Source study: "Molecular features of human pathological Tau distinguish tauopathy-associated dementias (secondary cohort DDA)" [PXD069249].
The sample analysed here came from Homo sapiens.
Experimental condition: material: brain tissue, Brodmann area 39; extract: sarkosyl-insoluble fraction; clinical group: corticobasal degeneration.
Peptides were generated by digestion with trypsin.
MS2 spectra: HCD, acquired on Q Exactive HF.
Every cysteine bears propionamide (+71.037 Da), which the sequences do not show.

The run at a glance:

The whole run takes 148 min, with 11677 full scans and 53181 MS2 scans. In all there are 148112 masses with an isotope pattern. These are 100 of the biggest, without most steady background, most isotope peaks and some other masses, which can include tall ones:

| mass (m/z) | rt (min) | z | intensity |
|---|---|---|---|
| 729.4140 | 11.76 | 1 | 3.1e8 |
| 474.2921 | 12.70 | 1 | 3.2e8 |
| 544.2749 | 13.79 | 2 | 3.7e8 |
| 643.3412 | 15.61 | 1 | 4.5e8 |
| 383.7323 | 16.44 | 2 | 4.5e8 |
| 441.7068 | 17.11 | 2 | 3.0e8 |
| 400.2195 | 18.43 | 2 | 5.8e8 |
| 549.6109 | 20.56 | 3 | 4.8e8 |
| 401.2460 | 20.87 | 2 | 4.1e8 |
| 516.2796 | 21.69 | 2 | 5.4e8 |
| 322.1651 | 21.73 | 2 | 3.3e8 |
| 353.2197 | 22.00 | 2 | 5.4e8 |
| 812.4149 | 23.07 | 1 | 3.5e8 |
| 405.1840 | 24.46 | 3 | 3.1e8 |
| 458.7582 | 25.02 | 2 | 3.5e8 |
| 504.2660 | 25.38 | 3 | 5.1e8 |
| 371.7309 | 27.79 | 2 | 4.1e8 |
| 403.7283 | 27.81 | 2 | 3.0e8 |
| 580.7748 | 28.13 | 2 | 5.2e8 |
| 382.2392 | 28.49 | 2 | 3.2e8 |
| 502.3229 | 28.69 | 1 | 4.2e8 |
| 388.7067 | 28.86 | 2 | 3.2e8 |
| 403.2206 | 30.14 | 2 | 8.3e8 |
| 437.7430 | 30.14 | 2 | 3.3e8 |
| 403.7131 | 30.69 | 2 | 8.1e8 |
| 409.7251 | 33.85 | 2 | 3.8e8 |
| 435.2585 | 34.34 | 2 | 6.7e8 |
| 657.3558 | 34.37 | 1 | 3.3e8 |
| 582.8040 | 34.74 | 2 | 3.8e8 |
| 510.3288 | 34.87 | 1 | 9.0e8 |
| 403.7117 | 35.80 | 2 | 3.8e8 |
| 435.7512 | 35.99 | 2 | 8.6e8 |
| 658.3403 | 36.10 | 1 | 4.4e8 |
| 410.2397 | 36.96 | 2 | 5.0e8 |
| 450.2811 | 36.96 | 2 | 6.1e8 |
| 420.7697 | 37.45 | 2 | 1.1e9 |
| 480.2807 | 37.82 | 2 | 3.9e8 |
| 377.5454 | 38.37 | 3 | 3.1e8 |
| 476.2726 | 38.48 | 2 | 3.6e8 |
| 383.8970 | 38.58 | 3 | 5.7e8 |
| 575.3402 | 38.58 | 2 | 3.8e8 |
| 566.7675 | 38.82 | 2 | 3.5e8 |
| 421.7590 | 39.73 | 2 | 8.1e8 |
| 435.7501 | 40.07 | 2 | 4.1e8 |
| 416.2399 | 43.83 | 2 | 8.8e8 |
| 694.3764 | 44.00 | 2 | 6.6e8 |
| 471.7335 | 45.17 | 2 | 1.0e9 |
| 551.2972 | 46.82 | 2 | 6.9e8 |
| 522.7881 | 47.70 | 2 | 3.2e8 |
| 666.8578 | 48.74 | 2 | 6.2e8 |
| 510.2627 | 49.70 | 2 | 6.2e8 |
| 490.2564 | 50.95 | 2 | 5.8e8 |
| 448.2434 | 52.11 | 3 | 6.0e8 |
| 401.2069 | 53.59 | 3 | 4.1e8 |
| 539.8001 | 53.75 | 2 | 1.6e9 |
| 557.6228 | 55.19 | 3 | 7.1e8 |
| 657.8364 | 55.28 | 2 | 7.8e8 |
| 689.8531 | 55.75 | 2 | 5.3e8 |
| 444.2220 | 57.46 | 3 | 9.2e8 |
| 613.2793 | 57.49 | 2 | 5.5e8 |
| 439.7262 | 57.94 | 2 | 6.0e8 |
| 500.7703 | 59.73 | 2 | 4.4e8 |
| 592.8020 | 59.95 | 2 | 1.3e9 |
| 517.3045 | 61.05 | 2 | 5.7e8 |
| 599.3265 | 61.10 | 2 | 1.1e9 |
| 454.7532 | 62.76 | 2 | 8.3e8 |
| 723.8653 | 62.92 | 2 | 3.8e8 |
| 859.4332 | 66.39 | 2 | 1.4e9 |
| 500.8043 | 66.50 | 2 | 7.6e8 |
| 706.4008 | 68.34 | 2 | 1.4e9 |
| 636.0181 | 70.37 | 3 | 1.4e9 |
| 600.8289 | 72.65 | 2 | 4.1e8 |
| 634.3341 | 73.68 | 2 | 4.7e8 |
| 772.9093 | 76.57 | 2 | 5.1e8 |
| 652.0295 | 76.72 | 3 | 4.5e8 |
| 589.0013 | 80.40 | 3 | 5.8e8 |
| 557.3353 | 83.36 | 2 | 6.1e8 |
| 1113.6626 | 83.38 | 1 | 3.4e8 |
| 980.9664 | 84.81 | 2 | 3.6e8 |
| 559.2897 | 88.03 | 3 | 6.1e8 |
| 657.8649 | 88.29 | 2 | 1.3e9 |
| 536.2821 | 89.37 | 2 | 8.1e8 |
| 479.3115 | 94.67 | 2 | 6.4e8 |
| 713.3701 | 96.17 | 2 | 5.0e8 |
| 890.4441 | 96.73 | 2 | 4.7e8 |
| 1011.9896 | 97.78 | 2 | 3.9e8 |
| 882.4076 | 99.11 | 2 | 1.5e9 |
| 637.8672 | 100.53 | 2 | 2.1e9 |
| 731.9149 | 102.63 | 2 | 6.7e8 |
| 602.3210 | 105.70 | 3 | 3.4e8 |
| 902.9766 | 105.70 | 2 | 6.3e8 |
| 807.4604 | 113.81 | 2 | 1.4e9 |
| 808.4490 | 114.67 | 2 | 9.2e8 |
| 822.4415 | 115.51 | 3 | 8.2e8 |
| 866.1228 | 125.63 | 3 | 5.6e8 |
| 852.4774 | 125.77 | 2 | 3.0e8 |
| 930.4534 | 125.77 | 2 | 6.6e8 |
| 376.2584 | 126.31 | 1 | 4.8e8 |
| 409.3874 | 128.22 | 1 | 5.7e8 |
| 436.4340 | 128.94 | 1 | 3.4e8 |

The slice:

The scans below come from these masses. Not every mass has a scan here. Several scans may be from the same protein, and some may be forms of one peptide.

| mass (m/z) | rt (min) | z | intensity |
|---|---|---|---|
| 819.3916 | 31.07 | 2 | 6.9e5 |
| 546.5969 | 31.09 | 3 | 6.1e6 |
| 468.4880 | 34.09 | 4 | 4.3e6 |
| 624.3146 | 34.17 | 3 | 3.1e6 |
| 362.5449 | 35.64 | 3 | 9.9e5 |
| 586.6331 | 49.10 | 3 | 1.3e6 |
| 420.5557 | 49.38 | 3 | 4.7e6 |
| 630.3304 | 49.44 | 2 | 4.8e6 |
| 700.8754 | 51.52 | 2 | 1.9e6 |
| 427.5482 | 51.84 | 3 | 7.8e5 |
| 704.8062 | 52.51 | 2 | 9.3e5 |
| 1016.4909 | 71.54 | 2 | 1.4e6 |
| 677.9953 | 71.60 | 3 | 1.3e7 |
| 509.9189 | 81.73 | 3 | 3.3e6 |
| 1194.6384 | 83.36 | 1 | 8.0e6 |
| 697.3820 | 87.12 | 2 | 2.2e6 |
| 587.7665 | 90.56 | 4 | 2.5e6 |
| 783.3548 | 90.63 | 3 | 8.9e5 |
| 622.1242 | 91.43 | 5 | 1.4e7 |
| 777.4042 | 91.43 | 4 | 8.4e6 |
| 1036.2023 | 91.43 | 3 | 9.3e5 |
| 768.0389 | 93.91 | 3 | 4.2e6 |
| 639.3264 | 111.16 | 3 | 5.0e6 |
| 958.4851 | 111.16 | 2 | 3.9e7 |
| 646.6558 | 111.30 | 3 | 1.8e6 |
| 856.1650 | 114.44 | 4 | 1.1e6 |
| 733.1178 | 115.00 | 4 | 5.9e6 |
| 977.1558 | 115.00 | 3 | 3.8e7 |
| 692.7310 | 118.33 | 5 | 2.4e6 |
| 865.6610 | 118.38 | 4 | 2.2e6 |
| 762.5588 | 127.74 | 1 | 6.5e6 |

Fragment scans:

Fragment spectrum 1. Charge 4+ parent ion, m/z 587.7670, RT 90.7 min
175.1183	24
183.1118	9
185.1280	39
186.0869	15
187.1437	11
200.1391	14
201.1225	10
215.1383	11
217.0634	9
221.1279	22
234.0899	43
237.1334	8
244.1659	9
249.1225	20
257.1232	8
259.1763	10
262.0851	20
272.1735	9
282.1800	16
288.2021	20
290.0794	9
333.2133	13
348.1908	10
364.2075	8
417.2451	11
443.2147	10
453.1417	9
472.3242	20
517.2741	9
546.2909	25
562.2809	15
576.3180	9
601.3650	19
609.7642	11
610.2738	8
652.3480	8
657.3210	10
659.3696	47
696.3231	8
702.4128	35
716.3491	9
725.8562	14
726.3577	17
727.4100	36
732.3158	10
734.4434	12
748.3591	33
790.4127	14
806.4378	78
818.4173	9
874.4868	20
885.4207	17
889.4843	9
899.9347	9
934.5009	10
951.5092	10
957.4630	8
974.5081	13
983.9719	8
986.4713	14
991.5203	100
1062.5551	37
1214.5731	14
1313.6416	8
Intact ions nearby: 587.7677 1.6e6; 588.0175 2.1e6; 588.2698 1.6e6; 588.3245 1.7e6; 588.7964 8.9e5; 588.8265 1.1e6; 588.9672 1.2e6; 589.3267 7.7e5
Annotated peaks: {"y(3) +SVK": 333.2133, "y(5) +ND": 562.2809, "y(6) +W": 748.3591, "y(7) +H": 885.4207, "y(7)++": 443.2147, "y(8) +T": 986.4713, "y(10) +DI": 1214.5731, "y(11) +V": 1313.6416, "y(11)++": 657.3210, "y(12)++ +H": 725.8562, "y(17)+++": 696.3231, "b(2) +SC": 262.0851, "b(12)++": 732.3158, "a(2)": 234.0899, "YAL internal": 348.1908, "CDY internal": 453.1417, "y(12)++ isotope": 726.3577}
Candidate: SCCDYALHVDITHWNDSVK [99%]

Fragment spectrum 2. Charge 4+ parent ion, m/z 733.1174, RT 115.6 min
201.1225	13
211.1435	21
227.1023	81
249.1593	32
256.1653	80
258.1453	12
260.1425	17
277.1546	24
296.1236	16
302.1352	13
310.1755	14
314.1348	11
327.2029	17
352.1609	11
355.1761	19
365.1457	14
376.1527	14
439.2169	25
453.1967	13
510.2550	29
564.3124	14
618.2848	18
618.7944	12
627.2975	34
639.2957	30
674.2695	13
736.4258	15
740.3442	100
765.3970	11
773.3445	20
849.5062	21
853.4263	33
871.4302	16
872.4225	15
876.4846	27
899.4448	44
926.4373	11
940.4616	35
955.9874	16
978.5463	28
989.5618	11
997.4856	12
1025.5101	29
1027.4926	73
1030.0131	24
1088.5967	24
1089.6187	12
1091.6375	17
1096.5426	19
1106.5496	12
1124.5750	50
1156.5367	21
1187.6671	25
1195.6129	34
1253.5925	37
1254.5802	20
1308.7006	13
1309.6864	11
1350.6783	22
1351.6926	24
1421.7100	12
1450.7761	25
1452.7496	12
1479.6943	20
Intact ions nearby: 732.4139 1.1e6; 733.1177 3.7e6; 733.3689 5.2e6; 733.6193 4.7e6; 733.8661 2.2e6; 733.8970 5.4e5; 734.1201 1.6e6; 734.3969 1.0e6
Annotated peaks: {"y(3) +YEK": 439.2169, "y(4) +A": 510.2550, "y(5) +E": 639.2957, "y(6) +T": 740.3442, "y(7) +L": 853.4263, "y(8) +S": 940.4616, "y(9) +S": 1027.4926, "y(10) +E": 1156.5367, "y(11) +P": 1253.5925, "y(11)++": 627.2975, "y(13) +PE": 1479.6943, "b(3) +AAL": 256.1653, "b(4) +A": 327.2029, "b(14)": 1351.6926, "b(15) +V": 1450.7761, "y(2)-H2O": 258.1453, "y(11)-H2O++": 618.2848, "b(21)-H2O++": 1030.0131, "SL internal": 201.1225, "PE internal": 227.1023, "PES-H2O internal": 296.1236, "TEA internal": 302.1352, "PES internal": 314.1348, "DHV internal": 352.1609, "PEPE internal": 453.1967}
Candidate: AALAGGTTMIIDHVVPEPESSLTEAYEK [90%]

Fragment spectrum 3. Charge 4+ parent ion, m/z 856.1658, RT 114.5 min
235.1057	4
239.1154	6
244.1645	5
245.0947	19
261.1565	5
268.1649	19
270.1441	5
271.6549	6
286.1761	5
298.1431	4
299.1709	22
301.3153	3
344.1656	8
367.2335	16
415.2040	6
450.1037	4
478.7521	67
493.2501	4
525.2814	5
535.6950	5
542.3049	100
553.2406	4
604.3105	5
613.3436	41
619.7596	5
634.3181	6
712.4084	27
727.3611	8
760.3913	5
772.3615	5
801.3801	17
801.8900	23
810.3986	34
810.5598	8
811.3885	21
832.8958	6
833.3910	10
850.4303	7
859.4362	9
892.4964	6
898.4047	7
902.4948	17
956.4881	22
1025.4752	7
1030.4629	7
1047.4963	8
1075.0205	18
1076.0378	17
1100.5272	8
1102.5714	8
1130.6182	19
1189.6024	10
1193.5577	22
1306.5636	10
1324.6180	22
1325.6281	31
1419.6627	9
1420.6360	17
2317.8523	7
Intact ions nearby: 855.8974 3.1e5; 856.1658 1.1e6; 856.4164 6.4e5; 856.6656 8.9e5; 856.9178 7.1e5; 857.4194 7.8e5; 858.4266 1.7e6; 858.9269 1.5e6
Annotated peaks: {"y(5)": 542.3049, "y(5)++": 271.6549, "y(6) +A": 613.3436, "y(7) +V": 712.4084, "y(8) +M[Oxidation]": 859.4362, "y(9) +P": 956.4881, "y(9)++": 478.7521, "y(21)++": 1075.0205, "y(26)++": 1325.6281, "b(3) +VQA": 299.1709, "b(7)": 772.3615, "b(10) +GFA": 1047.4963, "y(5)-NH3": 525.2814, "y(9)-CH4SO": 892.4964, "b(8)-H2O": 811.3885, "b(10)-NH3": 1030.4629, "PM[Oxidation] internal": 245.0947, "PAV internal": 268.1649, "PM[Oxidation]V internal": 344.1656, "PAVV internal": 367.2335}
Candidate: VQALNDMGFAPEPAVVMGHSGEDLPM[Oxidation]VAPGNVR [90%]

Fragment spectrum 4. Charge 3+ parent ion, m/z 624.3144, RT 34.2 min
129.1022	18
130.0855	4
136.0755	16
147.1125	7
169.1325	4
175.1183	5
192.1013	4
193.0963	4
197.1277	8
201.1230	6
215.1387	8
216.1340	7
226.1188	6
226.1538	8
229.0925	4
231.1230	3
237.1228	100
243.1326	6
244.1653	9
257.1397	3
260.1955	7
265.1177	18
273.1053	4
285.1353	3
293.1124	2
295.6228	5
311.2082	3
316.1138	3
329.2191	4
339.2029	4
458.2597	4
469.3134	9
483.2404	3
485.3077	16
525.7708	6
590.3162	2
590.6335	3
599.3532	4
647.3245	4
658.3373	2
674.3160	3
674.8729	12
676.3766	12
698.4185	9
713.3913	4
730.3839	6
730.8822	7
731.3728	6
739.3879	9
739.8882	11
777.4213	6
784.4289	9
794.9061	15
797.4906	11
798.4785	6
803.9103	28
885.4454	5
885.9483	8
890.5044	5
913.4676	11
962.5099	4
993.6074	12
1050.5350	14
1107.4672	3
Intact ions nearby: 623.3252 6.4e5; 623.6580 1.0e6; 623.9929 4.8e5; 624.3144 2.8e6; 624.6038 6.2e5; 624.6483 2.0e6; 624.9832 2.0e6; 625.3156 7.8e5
Annotated peaks: {"y(1) +K": 147.1125, "y(2) +L": 260.1955, "y(4) +PQ": 485.3077, "y(5) +N": 599.3532, "y(6) +N": 713.3913, "y(7) +A": 784.4289, "y(8) +E": 913.4676, "y(9) +H": 1050.5350, "y(9)++": 525.7708, "y(12)++ +GLK": 674.8729, "y(13)++ +E": 739.3879, "y(14)++ +E": 803.9103, "y(15)++ +Y": 885.4454, "y(15)+++": 590.6335, "b(2) +TY": 265.1177, "y(1)-H2O": 129.1022, "y(1)-NH3": 130.0855, "y(13)-H2O++": 730.3839, "y(13)-NH3++": 730.8822, "y(14)-H2O++": 794.9061, "a(2)": 237.1228, "PQ internal": 226.1188, "NN internal": 229.0925, "YE internal": 293.1124, "EEG internal": 316.1138, "PQL internal": 339.2029, "Imm-Y": 136.0755, "y(13)++ isotope": 739.8882, "y(15)++ isotope": 885.9483}
Candidate: TYEEGLKHEANNPQLK [99%]

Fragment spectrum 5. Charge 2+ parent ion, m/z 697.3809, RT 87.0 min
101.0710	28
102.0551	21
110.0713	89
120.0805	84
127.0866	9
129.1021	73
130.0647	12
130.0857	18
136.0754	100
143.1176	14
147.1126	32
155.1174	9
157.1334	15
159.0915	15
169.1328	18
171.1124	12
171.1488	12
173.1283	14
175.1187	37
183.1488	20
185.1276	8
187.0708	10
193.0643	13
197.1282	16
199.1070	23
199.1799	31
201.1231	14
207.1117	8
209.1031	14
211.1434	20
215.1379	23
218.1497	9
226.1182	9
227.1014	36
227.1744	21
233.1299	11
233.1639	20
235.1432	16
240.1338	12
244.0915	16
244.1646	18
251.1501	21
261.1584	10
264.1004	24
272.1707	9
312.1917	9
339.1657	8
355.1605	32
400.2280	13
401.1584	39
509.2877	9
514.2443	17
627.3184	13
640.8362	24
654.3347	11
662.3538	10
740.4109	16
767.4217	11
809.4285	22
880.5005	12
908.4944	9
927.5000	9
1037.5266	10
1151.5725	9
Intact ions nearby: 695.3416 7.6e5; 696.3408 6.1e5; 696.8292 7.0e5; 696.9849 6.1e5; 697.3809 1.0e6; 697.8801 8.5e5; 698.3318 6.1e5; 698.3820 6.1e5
Annotated peaks: {"y(1) +C": 193.0643, "y(2) +A": 264.1004, "y(3) +H": 401.1584, "y(4) +L": 514.2443, "y(5) +L": 627.3184, "y(6) +L": 740.4109, "y(11)++": 640.8362, "b(2) +IP": 211.1434, "b(6)": 654.3347, "b(7) +L": 767.4217, "b(8) +L": 880.5005, "y(8)-H2O": 908.4944, "y(9)-NH3": 1037.5266, "a(2)": 183.1488, "a(3)": 312.1917, "PEQ internal": 355.1605, "Imm-Q": 101.0710, "Imm-E": 102.0551, "Imm-H": 110.0713}
Candidate: IPEQSVLLLHAC [99%]

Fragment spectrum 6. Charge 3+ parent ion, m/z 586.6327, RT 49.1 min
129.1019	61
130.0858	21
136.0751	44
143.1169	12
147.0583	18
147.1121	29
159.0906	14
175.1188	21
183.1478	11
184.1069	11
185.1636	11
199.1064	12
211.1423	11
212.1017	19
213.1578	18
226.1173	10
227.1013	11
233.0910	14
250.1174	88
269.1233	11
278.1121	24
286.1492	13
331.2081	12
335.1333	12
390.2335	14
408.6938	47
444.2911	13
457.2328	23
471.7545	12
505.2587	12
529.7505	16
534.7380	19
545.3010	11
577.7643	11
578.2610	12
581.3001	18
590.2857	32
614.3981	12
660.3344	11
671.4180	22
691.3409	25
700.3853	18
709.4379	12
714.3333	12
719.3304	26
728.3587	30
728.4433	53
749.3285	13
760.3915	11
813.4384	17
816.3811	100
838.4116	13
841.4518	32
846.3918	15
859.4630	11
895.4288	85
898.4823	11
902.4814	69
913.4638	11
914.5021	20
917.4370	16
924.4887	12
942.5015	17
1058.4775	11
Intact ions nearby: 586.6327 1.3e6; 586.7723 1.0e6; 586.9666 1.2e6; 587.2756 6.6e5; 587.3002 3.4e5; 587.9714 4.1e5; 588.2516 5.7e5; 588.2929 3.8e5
Annotated peaks: {"y(1) +K": 147.1121, "y(6)": 590.2857, "y(7) +E": 719.3304, "y(8) +P": 816.3811, "y(8)++": 408.6938, "y(9) +T": 917.4370, "b(2) +ER": 286.1492, "b(5) +PPT": 581.3001, "b(7) +FL": 841.4518, "b(8) +T": 942.5015, "b(8)++": 471.7545, "y(1)-H2O": 129.1019, "y(1)-NH3": 130.0858, "b(2)-NH3": 269.1233, "b(8)-H2O": 924.4887, "a(8)": 914.5021}
Candidate: ERPPTFLTPEGNASNK [99%]
Likely interfering peptide: NYGFWDKDK (2+), giving b(2) 278.1121, b(3) 335.1333, y(3) 390.2335, y(4) 505.2587, y(5) 691.3409, y(7) 895.4288

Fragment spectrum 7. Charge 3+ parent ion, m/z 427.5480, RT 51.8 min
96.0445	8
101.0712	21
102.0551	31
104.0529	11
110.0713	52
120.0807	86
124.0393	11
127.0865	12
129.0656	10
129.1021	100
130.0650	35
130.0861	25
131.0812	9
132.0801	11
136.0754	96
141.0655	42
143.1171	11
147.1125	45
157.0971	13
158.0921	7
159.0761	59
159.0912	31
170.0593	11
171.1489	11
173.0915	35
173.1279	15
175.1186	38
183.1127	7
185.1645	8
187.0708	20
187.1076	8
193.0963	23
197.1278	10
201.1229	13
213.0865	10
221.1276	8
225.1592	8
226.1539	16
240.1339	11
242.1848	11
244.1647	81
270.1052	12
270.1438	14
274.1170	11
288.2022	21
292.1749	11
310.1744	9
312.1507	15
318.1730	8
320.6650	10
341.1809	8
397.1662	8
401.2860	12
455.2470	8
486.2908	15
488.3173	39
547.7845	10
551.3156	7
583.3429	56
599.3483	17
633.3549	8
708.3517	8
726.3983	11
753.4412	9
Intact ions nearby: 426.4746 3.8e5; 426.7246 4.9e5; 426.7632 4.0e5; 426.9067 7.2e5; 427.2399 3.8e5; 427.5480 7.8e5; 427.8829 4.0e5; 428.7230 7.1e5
Annotated peaks: {"y(1) +K": 147.1125, "y(2) +P": 244.1647, "y(6)": 726.3983, "y(10)++": 547.7845, "b(2) +GE": 187.0708, "y(1)-H2O": 129.1021, "y(1)-NH3": 130.0861, "y(2)-H2O": 226.1539, "a(2)": 159.0761, "GPD internal": 270.1052, "Imm-E": 102.0551, "Imm-M": 104.0529, "Imm-H": 110.0713}
Candidate: GEGPDVHMTLPK [90%]

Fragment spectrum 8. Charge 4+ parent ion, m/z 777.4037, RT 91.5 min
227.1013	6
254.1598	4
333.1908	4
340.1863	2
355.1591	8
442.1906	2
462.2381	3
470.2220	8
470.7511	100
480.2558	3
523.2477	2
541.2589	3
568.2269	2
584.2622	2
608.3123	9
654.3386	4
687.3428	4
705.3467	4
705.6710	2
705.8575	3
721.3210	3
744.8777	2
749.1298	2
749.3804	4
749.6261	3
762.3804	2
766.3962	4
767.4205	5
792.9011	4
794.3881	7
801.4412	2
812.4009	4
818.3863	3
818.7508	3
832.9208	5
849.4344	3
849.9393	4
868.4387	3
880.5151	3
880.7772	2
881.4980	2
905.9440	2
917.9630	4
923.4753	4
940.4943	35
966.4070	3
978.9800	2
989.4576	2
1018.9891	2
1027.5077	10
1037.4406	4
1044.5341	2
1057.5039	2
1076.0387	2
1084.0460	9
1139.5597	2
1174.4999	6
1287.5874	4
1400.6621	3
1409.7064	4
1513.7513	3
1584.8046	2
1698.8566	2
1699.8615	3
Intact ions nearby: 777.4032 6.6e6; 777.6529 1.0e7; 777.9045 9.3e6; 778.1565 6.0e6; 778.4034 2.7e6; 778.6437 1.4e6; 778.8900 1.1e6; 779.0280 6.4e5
Compared with scan 5, this peptide measures about 1712.84 Da heavier. Recurring here: scan 5's b(6), b(7) and b(8).
Annotated peaks: {"y(2) +WK": 333.1908, "y(5) +PEQ": 687.3428, "y(7) +PR": 940.4943, "y(7)++": 470.7511, "y(12)": 1409.7064, "y(13)++ +N": 762.3804, "y(18)++": 1057.5039, "y(18)+++": 705.3467, "y(26)++++": 749.1298, "b(3) +IPE": 340.1863, "b(6) +QSV": 654.3386, "b(7) +L": 767.4205, "b(8) +L": 880.5151, "b(15)++": 849.4344, "b(20)++": 1084.0460, "y(7)-NH3": 923.4753, "y(7)-NH3++": 462.2381, "PE internal": 227.1013, "PR internal": 254.1598, "PEQ internal": 355.1591, "PEQS internal": 442.1906, "PTGVD internal": 470.2220, "PRPE internal": 480.2558, "PEQSV internal": 541.2589, "PRPEQ internal": 608.3123, "PRPEQW internal": 794.3881, "y(26)++++ isotope": 749.3804, "y(26)++++ 2nd isotope": 749.6261, "b(15)++ isotope": 849.9393}
Candidate: IPEQSVLLLHACAHNPTGVDPRPEQWK [90%]

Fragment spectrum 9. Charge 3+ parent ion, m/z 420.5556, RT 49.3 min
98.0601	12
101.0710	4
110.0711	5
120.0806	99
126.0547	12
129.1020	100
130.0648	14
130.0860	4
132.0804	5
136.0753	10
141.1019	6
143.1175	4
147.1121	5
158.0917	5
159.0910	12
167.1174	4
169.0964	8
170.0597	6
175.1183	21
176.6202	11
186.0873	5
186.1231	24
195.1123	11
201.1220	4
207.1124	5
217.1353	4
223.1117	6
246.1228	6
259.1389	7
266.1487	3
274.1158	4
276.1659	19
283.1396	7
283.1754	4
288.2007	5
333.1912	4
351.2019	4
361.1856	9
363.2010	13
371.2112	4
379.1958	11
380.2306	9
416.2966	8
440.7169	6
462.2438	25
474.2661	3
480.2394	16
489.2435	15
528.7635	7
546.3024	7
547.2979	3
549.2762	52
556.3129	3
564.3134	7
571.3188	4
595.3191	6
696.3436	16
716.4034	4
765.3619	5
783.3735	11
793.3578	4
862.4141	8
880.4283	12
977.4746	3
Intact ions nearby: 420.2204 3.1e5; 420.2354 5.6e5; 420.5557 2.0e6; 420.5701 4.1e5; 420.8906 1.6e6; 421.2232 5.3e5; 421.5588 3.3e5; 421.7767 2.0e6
Annotated peaks: {"y(1) +R": 175.1183, "y(2) +T": 276.1659, "y(3) +W": 462.2438, "y(4) +S": 549.2762, "y(5) +F": 696.3436, "y(6) +S": 783.3735, "y(7) +P": 880.4283, "y(7)++": 440.7169, "y(8) +P": 977.4746, "y(8)++": 489.2435, "b(2) +GK": 186.1231, "b(3) +P": 283.1754, "b(4) +P": 380.2306, "b(6) +PS": 564.3134, "y(1)-NH3": 158.0917, "y(2)-NH3": 259.1389, "y(3)-NH3++": 223.1117, "y(6)-H2O": 765.3619, "y(7)-H2O": 862.4141, "y(8)-H2O++": 480.2394, "y(9)-H2O++": 528.7635, "b(2)-NH3": 169.0964, "b(3)-NH3": 266.1487, "b(4)-NH3": 363.2010, "b(6)-H2O": 546.3024, "PP-CO internal": 167.1174, "PP internal": 195.1123, "SW-CO internal": 246.1228, "SW internal": 274.1158, "PPPS internal": 379.1958, "Imm-F": 120.0806, "Imm-W": 159.0910}
Candidate: GKPPPSFSWTR [95%]

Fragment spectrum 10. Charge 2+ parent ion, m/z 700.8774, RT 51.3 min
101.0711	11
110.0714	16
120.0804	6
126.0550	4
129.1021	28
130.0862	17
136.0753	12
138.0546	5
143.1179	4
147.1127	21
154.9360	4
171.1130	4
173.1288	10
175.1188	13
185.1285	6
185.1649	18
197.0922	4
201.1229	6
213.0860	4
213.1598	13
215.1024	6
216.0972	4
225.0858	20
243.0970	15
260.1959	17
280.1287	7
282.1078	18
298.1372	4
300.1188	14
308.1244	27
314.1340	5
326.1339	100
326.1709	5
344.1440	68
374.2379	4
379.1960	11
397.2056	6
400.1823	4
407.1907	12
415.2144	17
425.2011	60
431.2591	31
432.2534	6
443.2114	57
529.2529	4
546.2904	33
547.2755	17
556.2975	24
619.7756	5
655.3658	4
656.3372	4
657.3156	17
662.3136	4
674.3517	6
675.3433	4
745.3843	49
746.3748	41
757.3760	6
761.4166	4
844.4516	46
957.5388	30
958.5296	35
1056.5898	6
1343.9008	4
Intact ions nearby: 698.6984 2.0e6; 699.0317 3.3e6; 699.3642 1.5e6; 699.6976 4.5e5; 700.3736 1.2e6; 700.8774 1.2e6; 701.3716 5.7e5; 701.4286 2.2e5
Annotated peaks: {"y(3) +CHL": 443.2114, "y(4) +I": 556.2975, "y(5) +V": 655.3658, "b(5)": 674.3517, "b(6) +A": 745.3843, "b(7) +V": 844.4516, "b(8) +I": 957.5388, "y(3)-H2O": 425.2011, "b(5)-H2O": 656.3372, "b(5)-NH3": 657.3156, "Imm-H": 110.0714}
Candidate: CMRLVAVICHL as its M+1 isotope [40%]

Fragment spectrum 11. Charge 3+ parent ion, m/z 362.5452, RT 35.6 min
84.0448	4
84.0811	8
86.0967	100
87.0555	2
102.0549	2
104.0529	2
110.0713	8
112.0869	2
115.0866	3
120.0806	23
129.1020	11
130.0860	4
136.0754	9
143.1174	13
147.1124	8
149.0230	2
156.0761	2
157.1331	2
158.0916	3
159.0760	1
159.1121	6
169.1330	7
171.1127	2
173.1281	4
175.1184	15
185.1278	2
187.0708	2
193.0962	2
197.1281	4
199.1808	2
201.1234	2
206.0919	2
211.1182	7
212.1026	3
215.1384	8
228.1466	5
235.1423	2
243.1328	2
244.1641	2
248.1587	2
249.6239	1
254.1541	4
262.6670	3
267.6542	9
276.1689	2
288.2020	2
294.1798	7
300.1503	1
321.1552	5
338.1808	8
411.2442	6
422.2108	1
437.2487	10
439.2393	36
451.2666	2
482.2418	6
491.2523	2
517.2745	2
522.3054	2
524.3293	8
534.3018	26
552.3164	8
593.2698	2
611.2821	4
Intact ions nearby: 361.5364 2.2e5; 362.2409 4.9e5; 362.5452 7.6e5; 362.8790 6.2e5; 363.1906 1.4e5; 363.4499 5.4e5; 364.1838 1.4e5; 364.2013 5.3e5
Annotated peaks: {"y(1) +R": 175.1184, "y(2) +Y": 338.1808, "y(3) +V": 437.2487, "y(4) +P": 534.3018, "y(4)++": 267.6542, "b(2) +AR": 228.1466, "b(4) +PN": 439.2393, "y(1)-NH3": 158.0916, "y(2)-NH3": 321.1552, "y(4)-NH3": 517.2745, "b(2)-NH3": 211.1182, "b(4)-NH3": 422.2108, "a(4)": 411.2442, "PV-CO internal": 169.1330, "PV internal": 197.1281, "PN internal": 212.1026, "Imm-L/I": 86.0967, "Imm-N": 87.0555, "Imm-R-NH3": 112.0869, "Imm-Y": 136.0754}
Candidate: ARPNIPVYR [99%]

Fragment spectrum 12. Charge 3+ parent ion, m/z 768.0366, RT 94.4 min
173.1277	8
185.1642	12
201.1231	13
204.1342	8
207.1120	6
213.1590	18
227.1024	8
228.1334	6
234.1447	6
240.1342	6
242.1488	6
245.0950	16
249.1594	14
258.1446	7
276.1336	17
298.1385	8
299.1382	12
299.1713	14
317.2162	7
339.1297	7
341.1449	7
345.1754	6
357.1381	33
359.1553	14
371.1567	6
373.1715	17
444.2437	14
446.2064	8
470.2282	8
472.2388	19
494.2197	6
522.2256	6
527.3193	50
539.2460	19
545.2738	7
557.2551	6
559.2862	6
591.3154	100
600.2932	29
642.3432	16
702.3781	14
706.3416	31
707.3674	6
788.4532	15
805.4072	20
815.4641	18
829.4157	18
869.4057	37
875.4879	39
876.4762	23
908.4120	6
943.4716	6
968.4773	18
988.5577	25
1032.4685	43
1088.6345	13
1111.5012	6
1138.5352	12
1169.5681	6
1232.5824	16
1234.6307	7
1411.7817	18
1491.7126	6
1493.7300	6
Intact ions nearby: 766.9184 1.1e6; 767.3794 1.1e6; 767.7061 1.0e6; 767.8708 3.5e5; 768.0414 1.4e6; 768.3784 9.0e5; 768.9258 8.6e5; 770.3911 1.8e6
Annotated peaks: nothing assigned
Candidate: unknown

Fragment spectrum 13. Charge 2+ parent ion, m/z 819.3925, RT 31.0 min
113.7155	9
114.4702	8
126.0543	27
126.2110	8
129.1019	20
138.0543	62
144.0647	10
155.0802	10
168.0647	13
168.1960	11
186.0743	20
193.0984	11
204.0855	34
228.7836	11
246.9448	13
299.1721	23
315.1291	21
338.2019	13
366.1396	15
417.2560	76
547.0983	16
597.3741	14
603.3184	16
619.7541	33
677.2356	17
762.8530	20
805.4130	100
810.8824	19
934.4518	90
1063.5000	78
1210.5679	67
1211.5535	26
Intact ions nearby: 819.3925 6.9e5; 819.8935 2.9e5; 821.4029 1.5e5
Annotated peaks: {"y(3) +NRK": 417.2560, "y(5) +AD": 603.3184, "y(7) +TT": 805.4130, "y(8) +E": 934.4518, "y(9) +E": 1063.5000, "y(10) +F": 1210.5679, "y(13)++ +GQE": 762.8530, "b(3) +LGQ": 299.1721, "y(1)-H2O": 129.1019, "prec-NH3++": 810.8824, "GQE internal": 315.1291}
Candidate: LGQEFEETTADNRK [99%]

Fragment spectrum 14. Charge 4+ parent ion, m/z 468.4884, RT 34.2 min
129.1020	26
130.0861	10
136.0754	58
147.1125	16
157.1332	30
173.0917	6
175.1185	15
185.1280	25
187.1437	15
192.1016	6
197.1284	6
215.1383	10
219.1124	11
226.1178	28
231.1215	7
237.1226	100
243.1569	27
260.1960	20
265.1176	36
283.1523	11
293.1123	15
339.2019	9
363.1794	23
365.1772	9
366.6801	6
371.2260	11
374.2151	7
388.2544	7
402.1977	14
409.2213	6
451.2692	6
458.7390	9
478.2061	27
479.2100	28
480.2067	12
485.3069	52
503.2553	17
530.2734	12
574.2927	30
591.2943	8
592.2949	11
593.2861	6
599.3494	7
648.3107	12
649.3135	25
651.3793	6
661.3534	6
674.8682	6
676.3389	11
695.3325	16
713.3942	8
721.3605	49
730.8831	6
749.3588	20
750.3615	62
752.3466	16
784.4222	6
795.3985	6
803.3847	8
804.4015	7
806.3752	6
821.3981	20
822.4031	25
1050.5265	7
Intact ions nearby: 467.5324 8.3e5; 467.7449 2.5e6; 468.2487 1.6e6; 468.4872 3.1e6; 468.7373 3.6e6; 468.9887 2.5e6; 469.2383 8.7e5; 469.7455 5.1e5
Same neutral mass as scan 4, in a different charge state and at about the same time. Shared peaks include scan 4's y(1), y(2), y(4), y(5), y(6), y(7), y(9) and y(12)++.
Annotated peaks: {"y(1) +K": 147.1125, "y(2) +L": 260.1960, "y(3) +Q": 388.2544, "y(4) +P": 485.3069, "y(4)++": 243.1569, "y(5) +N": 599.3494, "y(6) +N": 713.3942, "y(7) +A": 784.4222, "y(9) +HE": 1050.5265, "y(12)++ +GLK": 674.8682, "b(2) +TY": 265.1176, "b(7)": 821.3981, "b(14)++": 806.3752, "y(1)-H2O": 129.1020, "y(1)-NH3": 130.0861, "y(3)-NH3": 371.2260, "y(13)-NH3++": 730.8831, "y(14)-NH3++": 795.3985, "b(7)-H2O": 803.3847, "b(7)-H2O++": 402.1977, "a(2)": 237.1226, "PQ internal": 226.1178, "YE internal": 293.1123, "PQL internal": 339.2019, "Imm-Y": 136.0754}
Candidate: TYEEGLKHEANNPQLK [99%]

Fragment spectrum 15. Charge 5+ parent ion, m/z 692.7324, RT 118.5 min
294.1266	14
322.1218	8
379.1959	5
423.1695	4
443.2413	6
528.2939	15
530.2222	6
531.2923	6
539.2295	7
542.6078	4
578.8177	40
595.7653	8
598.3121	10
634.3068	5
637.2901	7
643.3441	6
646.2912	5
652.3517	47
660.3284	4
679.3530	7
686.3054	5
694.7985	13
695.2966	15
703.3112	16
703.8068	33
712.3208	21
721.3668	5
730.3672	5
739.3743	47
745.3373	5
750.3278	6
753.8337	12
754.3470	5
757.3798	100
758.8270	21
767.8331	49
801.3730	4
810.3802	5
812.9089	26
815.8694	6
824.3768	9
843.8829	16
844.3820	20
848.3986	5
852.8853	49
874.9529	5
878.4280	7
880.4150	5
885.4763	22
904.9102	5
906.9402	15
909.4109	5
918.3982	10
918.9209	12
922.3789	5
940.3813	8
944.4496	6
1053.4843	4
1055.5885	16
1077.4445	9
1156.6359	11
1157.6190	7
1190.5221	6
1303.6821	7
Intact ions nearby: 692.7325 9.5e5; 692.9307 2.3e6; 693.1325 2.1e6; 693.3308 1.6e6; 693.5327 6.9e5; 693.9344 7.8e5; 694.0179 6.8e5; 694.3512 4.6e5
Annotated peaks: {"y(4)": 531.2923, "y(5) +E": 660.3284, "y(6) +P": 757.3798, "y(6)++": 379.1959, "y(7) +K": 885.4763, "y(7)++": 443.2413, "y(9) +GL": 1055.5885, "y(9)++": 528.2939, "y(10) +T": 1156.6359, "y(10)++": 578.8177, "y(11) +F": 1303.6821, "y(11)++": 652.3517, "y(12)++ +C": 739.3743, "y(13)++ +F": 812.9089, "y(14)++ +M": 878.4280, "y(15)++ +G": 906.9402, "b(8)": 940.3813, "b(9) +H": 1077.4445, "b(9)++": 539.2295, "b(10) +I": 1190.5221, "b(10)++": 595.7653, "b(11)++ +T": 646.2912, "b(12)++ +D": 703.8068, "b(13)++ +Q": 767.8331, "b(14)++ +I": 824.3768, "b(15)++ +G": 852.8853, "b(16)++ +M": 918.3982, "y(11)-H2O++": 643.3441, "y(12)-H2O++": 730.3672, "b(8)-H2O": 922.3789, "b(9)-H2O++": 530.2222, "b(11)-H2O++": 637.2901, "b(12)-H2O++": 694.7985, "b(12)-NH3++": 695.2966, "b(13)-H2O++": 758.8270, "b(14)-NH3++": 815.8694, "b(15)-H2O++": 843.8829, "b(15)-NH3++": 844.3820, "b(16)-H2O++": 909.4109, "FC-CO internal": 294.1266, "FC internal": 322.1218, "CFT internal": 423.1695}
Candidate: EGSTHNWQHITDQIGMFCFTGLKPEQVER [99%]

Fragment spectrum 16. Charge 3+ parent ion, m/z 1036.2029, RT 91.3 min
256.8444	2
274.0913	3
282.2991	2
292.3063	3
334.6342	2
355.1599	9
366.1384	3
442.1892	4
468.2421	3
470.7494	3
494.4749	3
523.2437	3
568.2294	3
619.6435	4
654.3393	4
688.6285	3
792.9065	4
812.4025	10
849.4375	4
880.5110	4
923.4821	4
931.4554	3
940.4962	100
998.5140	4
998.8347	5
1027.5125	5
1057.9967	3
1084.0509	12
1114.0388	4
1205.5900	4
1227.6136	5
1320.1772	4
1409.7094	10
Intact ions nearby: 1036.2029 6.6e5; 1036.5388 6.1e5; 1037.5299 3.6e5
Same neutral mass as scan 8, in a different charge state and at about the same time. Shared peaks include that scan's b(6), b(8), b(15)++, b(20)++, y(7), y(7)++ and y(12).
Annotated peaks: {"y(7)": 940.4962, "y(7)++": 470.7494, "y(12)": 1409.7094, "y(19)++": 1114.0388, "y(23)++": 1320.1772, "b(4)": 468.2421, "b(6) +SV": 654.3393, "b(8) +LL": 880.5110, "b(15)++": 849.4375, "b(20)++": 1084.0509, "PEQ internal": 355.1599, "PEQS internal": 442.1892}
Candidate: IPEQSVLLLHACAHNPTGVDPRPEQWK [60%]

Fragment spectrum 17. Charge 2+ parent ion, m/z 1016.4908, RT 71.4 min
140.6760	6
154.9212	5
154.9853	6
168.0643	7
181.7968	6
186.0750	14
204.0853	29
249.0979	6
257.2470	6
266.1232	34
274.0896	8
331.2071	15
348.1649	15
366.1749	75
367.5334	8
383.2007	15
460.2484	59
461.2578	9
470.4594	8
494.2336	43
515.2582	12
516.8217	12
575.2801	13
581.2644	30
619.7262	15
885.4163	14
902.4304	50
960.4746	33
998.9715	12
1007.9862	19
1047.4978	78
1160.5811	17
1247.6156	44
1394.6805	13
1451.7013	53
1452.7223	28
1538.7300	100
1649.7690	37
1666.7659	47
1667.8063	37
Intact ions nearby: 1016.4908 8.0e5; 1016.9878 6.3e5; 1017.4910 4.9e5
Annotated peaks: {"y(3) +GVR": 331.2071, "y(4) +E": 460.2484, "y(5) +D": 575.2801, "y(9)": 960.4746, "y(10) +S": 1047.4978, "y(11) +L": 1160.5811, "y(12) +S": 1247.6156, "y(13) +F": 1394.6805, "y(14) +G": 1451.7013, "y(15) +S": 1538.7300, "y(17)++ +HQ": 902.4304, "b(3) +N[Deamidated]LH": 366.1749, "b(4) +Q": 494.2336, "b(5) +S": 581.2644, "y(16)-NH3": 1649.7690, "b(3)-H2O": 348.1649, "HQ internal": 266.1232}
Candidate: N[Deamidated]LHQSGFSLSGTQVDEGVR [98%]

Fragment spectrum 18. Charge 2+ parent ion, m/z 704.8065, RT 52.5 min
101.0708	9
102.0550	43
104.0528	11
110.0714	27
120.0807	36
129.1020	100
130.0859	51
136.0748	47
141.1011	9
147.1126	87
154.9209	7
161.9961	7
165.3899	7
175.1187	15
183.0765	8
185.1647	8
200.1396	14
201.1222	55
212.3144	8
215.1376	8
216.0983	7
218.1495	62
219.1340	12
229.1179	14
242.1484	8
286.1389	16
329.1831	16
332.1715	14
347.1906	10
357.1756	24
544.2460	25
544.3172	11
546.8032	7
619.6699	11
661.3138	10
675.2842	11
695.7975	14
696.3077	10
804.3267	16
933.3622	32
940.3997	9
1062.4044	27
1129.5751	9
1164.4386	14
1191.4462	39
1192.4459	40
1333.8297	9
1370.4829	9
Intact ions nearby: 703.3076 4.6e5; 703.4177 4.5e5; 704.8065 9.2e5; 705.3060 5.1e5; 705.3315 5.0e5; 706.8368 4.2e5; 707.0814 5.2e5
Annotated peaks: {"y(1) +K": 147.1126, "y(2) +A": 218.1495, "y(3) +E": 347.1906, "b(2) +[Formyl]-FR": 332.1715, "b(4) +PD": 544.2460, "b(5) +M": 675.2842, "b(6) +E": 804.3267, "b(7) +E": 933.3622, "b(8) +E": 1062.4044, "b(9) +E": 1191.4462, "y(1)-H2O": 129.1020, "y(1)-NH3": 130.0859, "y(2)-H2O": 200.1396, "y(2)-NH3": 201.1222, "y(3)-H2O": 329.1831, "prec-H2O++": 695.7975, "Imm-E": 102.0550, "Imm-M": 104.0528, "Imm-F": 120.0807, "b(9) isotope": 1192.4459}
Candidate: [Formyl]-FRPDMEEEEAK [75%]

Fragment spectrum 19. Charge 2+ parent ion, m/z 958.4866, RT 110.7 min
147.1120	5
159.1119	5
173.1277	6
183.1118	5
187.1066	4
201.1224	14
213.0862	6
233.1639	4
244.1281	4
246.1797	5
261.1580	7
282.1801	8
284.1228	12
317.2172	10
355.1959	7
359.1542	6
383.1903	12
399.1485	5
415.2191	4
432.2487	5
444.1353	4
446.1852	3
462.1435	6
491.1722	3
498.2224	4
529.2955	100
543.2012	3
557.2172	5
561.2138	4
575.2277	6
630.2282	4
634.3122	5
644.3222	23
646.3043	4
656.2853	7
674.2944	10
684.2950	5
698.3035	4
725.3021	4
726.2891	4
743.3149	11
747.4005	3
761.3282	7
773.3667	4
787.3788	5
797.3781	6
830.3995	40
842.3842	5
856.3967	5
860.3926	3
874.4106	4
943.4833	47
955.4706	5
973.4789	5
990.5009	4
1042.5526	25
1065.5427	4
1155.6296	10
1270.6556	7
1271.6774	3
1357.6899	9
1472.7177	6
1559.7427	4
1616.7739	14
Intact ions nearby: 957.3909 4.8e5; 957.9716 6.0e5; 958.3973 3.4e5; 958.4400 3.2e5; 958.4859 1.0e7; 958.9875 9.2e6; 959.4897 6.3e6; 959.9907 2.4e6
Annotated peaks: {"y(1) +K": 147.1120, "y(2) +V": 246.1797, "y(3) +A": 317.2172, "y(5) +PD": 529.2955, "y(6) +D": 644.3222, "y(7) +W": 830.3995, "y(8) +I": 943.4833, "y(9) +V": 1042.5526, "y(10) +L": 1155.6296, "y(11) +D": 1270.6556, "y(12) +S": 1357.6899, "y(13) +D": 1472.7177, "y(14) +S": 1559.7427, "y(15) +G": 1616.7739, "b(2) +IS": 201.1224, "b(7)": 646.3043, "b(8) +D": 761.3282, "b(9) +L": 874.4106, "b(10) +V": 973.4789, "y(4)-NH3": 415.2191, "b(2)-H2O": 183.1118, "b(3)-H2O": 282.1801, "b(8)-H2O": 743.3149, "b(9)-H2O": 856.3967, "b(10)-H2O": 955.4706, "a(2)": 173.1277, "SV-CO internal": 159.1119, "SV internal": 187.1066, "DP internal": 213.0862, "SVG internal": 244.1281, "PDA internal": 284.1228, "VGSD internal": 359.1542, "PDAV internal": 383.1903, "DPDA internal": 399.1485}
Candidate: ISVGSDSDLVIWDPDAVK [99%]

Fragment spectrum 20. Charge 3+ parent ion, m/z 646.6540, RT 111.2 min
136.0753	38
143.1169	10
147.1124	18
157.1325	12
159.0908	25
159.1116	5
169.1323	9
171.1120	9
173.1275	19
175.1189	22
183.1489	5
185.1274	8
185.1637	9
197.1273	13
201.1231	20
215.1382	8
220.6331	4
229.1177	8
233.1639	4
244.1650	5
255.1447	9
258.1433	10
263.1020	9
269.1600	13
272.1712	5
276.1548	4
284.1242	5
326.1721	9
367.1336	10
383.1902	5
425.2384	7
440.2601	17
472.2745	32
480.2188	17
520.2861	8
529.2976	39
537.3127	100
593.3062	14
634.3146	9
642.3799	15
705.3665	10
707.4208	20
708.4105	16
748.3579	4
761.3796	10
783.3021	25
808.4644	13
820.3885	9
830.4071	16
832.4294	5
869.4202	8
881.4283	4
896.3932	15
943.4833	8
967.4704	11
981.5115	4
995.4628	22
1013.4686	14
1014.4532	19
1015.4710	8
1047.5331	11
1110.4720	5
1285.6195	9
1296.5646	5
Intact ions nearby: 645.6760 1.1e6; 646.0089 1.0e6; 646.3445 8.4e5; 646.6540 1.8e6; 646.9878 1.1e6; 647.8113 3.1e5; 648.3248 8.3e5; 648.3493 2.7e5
Annotated peaks: {"y(1) +K": 147.1124, "y(3)++ +AV": 159.1116, "y(5) +PD": 529.2976, "y(7) +WD": 830.4071, "y(8) +I": 943.4833, "y(16)++": 869.4202, "b(2) +IS": 201.1231, "b(8)": 783.3021, "b(9) +L": 896.3932, "b(10) +V": 995.4628, "a(2)": 173.1275, "a(10)": 967.4704, "PDA internal": 284.1242, "PDAV internal": 383.1902, "Imm-W": 159.0908}
Candidate: ISVGSDSDLVIWDPDAVK with a sodium ion in place of a proton (+21.982 Da) (unlocalised) [40%]

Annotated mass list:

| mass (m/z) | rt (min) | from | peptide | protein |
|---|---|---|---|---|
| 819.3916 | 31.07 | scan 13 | LGQEFEETTADNRK | PMP2 |
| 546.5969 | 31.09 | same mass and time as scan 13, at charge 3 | LGQEFEETTADNRK | PMP2 |
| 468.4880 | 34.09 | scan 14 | TYEEGLKHEANNPQLK | STIP1 |
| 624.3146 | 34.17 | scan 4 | TYEEGLKHEANNPQLK | STIP1 |
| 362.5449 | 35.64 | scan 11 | ARPNIPVYR | GALNS |
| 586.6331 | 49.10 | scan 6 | ERPPTFLTPEGNASNK | NRCAM |
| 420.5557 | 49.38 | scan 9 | GKPPPSFSWTR | NRCAM |
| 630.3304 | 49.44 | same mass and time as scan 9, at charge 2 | GKPPPSFSWTR | NRCAM |
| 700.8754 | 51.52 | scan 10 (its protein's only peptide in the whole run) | CMRLVAVICHL as its M+1 isotope (only a guess) | PCNX1, if the peptide is right (rests on one peptide) |
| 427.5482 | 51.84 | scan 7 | GEGPDVHMTLPK | AHNAK |
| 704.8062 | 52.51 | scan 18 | [Formyl]-FRPDMEEEEAK (uncertain) | PSMB7, if the peptide is right |
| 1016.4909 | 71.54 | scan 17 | N[Deamidated]LHQSGFSLSGTQVDEGVR | DPYSL3 |
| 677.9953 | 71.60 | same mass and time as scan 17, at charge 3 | N[Deamidated]LHQSGFSLSGTQVDEGVR | DPYSL3 |
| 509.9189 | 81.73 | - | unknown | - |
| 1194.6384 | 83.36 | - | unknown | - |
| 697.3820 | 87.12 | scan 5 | IPEQSVLLLHAC | GOT2 |
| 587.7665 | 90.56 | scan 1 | SCCDYALHVDITHWNDSVK | DPYSL3 |
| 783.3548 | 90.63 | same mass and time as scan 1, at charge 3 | SCCDYALHVDITHWNDSVK | DPYSL3 |
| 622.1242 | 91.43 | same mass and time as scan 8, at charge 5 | IPEQSVLLLHACAHNPTGVDPRPEQWK | GOT2 |
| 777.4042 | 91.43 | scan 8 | IPEQSVLLLHACAHNPTGVDPRPEQWK | GOT2 |
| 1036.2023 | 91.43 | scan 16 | IPEQSVLLLHACAHNPTGVDPRPEQWK (uncertain) | GOT2, if the peptide is right |
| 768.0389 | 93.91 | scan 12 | unknown | - |
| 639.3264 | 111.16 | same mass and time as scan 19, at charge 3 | ISVGSDSDLVIWDPDAVK | DPYSL3 |
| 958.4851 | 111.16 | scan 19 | ISVGSDSDLVIWDPDAVK | DPYSL3 |
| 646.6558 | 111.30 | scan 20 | ISVGSDSDLVIWDPDAVK with a sodium ion in place of a proton (+21.982 Da); the site is not settled (only a guess) | DPYSL3, if the peptide is right |
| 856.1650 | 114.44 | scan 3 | VQALNDMGFAPEPAVVMGHSGEDLPM[Oxidation]VAPGNVR | NRCAM |
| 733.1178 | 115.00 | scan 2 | AALAGGTTMIIDHVVPEPESSLTEAYEK | DPYSL3 |
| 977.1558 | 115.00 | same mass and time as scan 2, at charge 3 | AALAGGTTMIIDHVVPEPESSLTEAYEK | DPYSL3 |
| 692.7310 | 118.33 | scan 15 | EGSTHNWQHITDQIGMFCFTGLKPEQVER | GOT2 |
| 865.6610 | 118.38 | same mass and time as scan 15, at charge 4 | EGSTHNWQHITDQIGMFCFTGLKPEQVER | GOT2 |
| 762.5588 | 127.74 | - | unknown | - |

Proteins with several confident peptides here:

- Scans 1, 2, 17 and 19: 4 peptides of Dihydropyrimidinase-related protein 3 (DPYSL3, Q14195). These scans cover residues 95-122, 131-149, 401-418 and 532-550 of its 570 residues. Scan 20 may belong here too.
- Scans 3, 6 and 9: 3 peptides of Neuronal cell adhesion molecule (NRCAM, Q92823). These scans cover residues 72-82, 265-280 and 821-853 of its 1304 residues.
- Scans 5, 8 and 15: 3 peptides of Aspartate aminotransferase, mitochondrial (GOT2, P00505). These scans cover residues 201-227 and 365-393 of its 430 residues. Scan 16 may belong here too.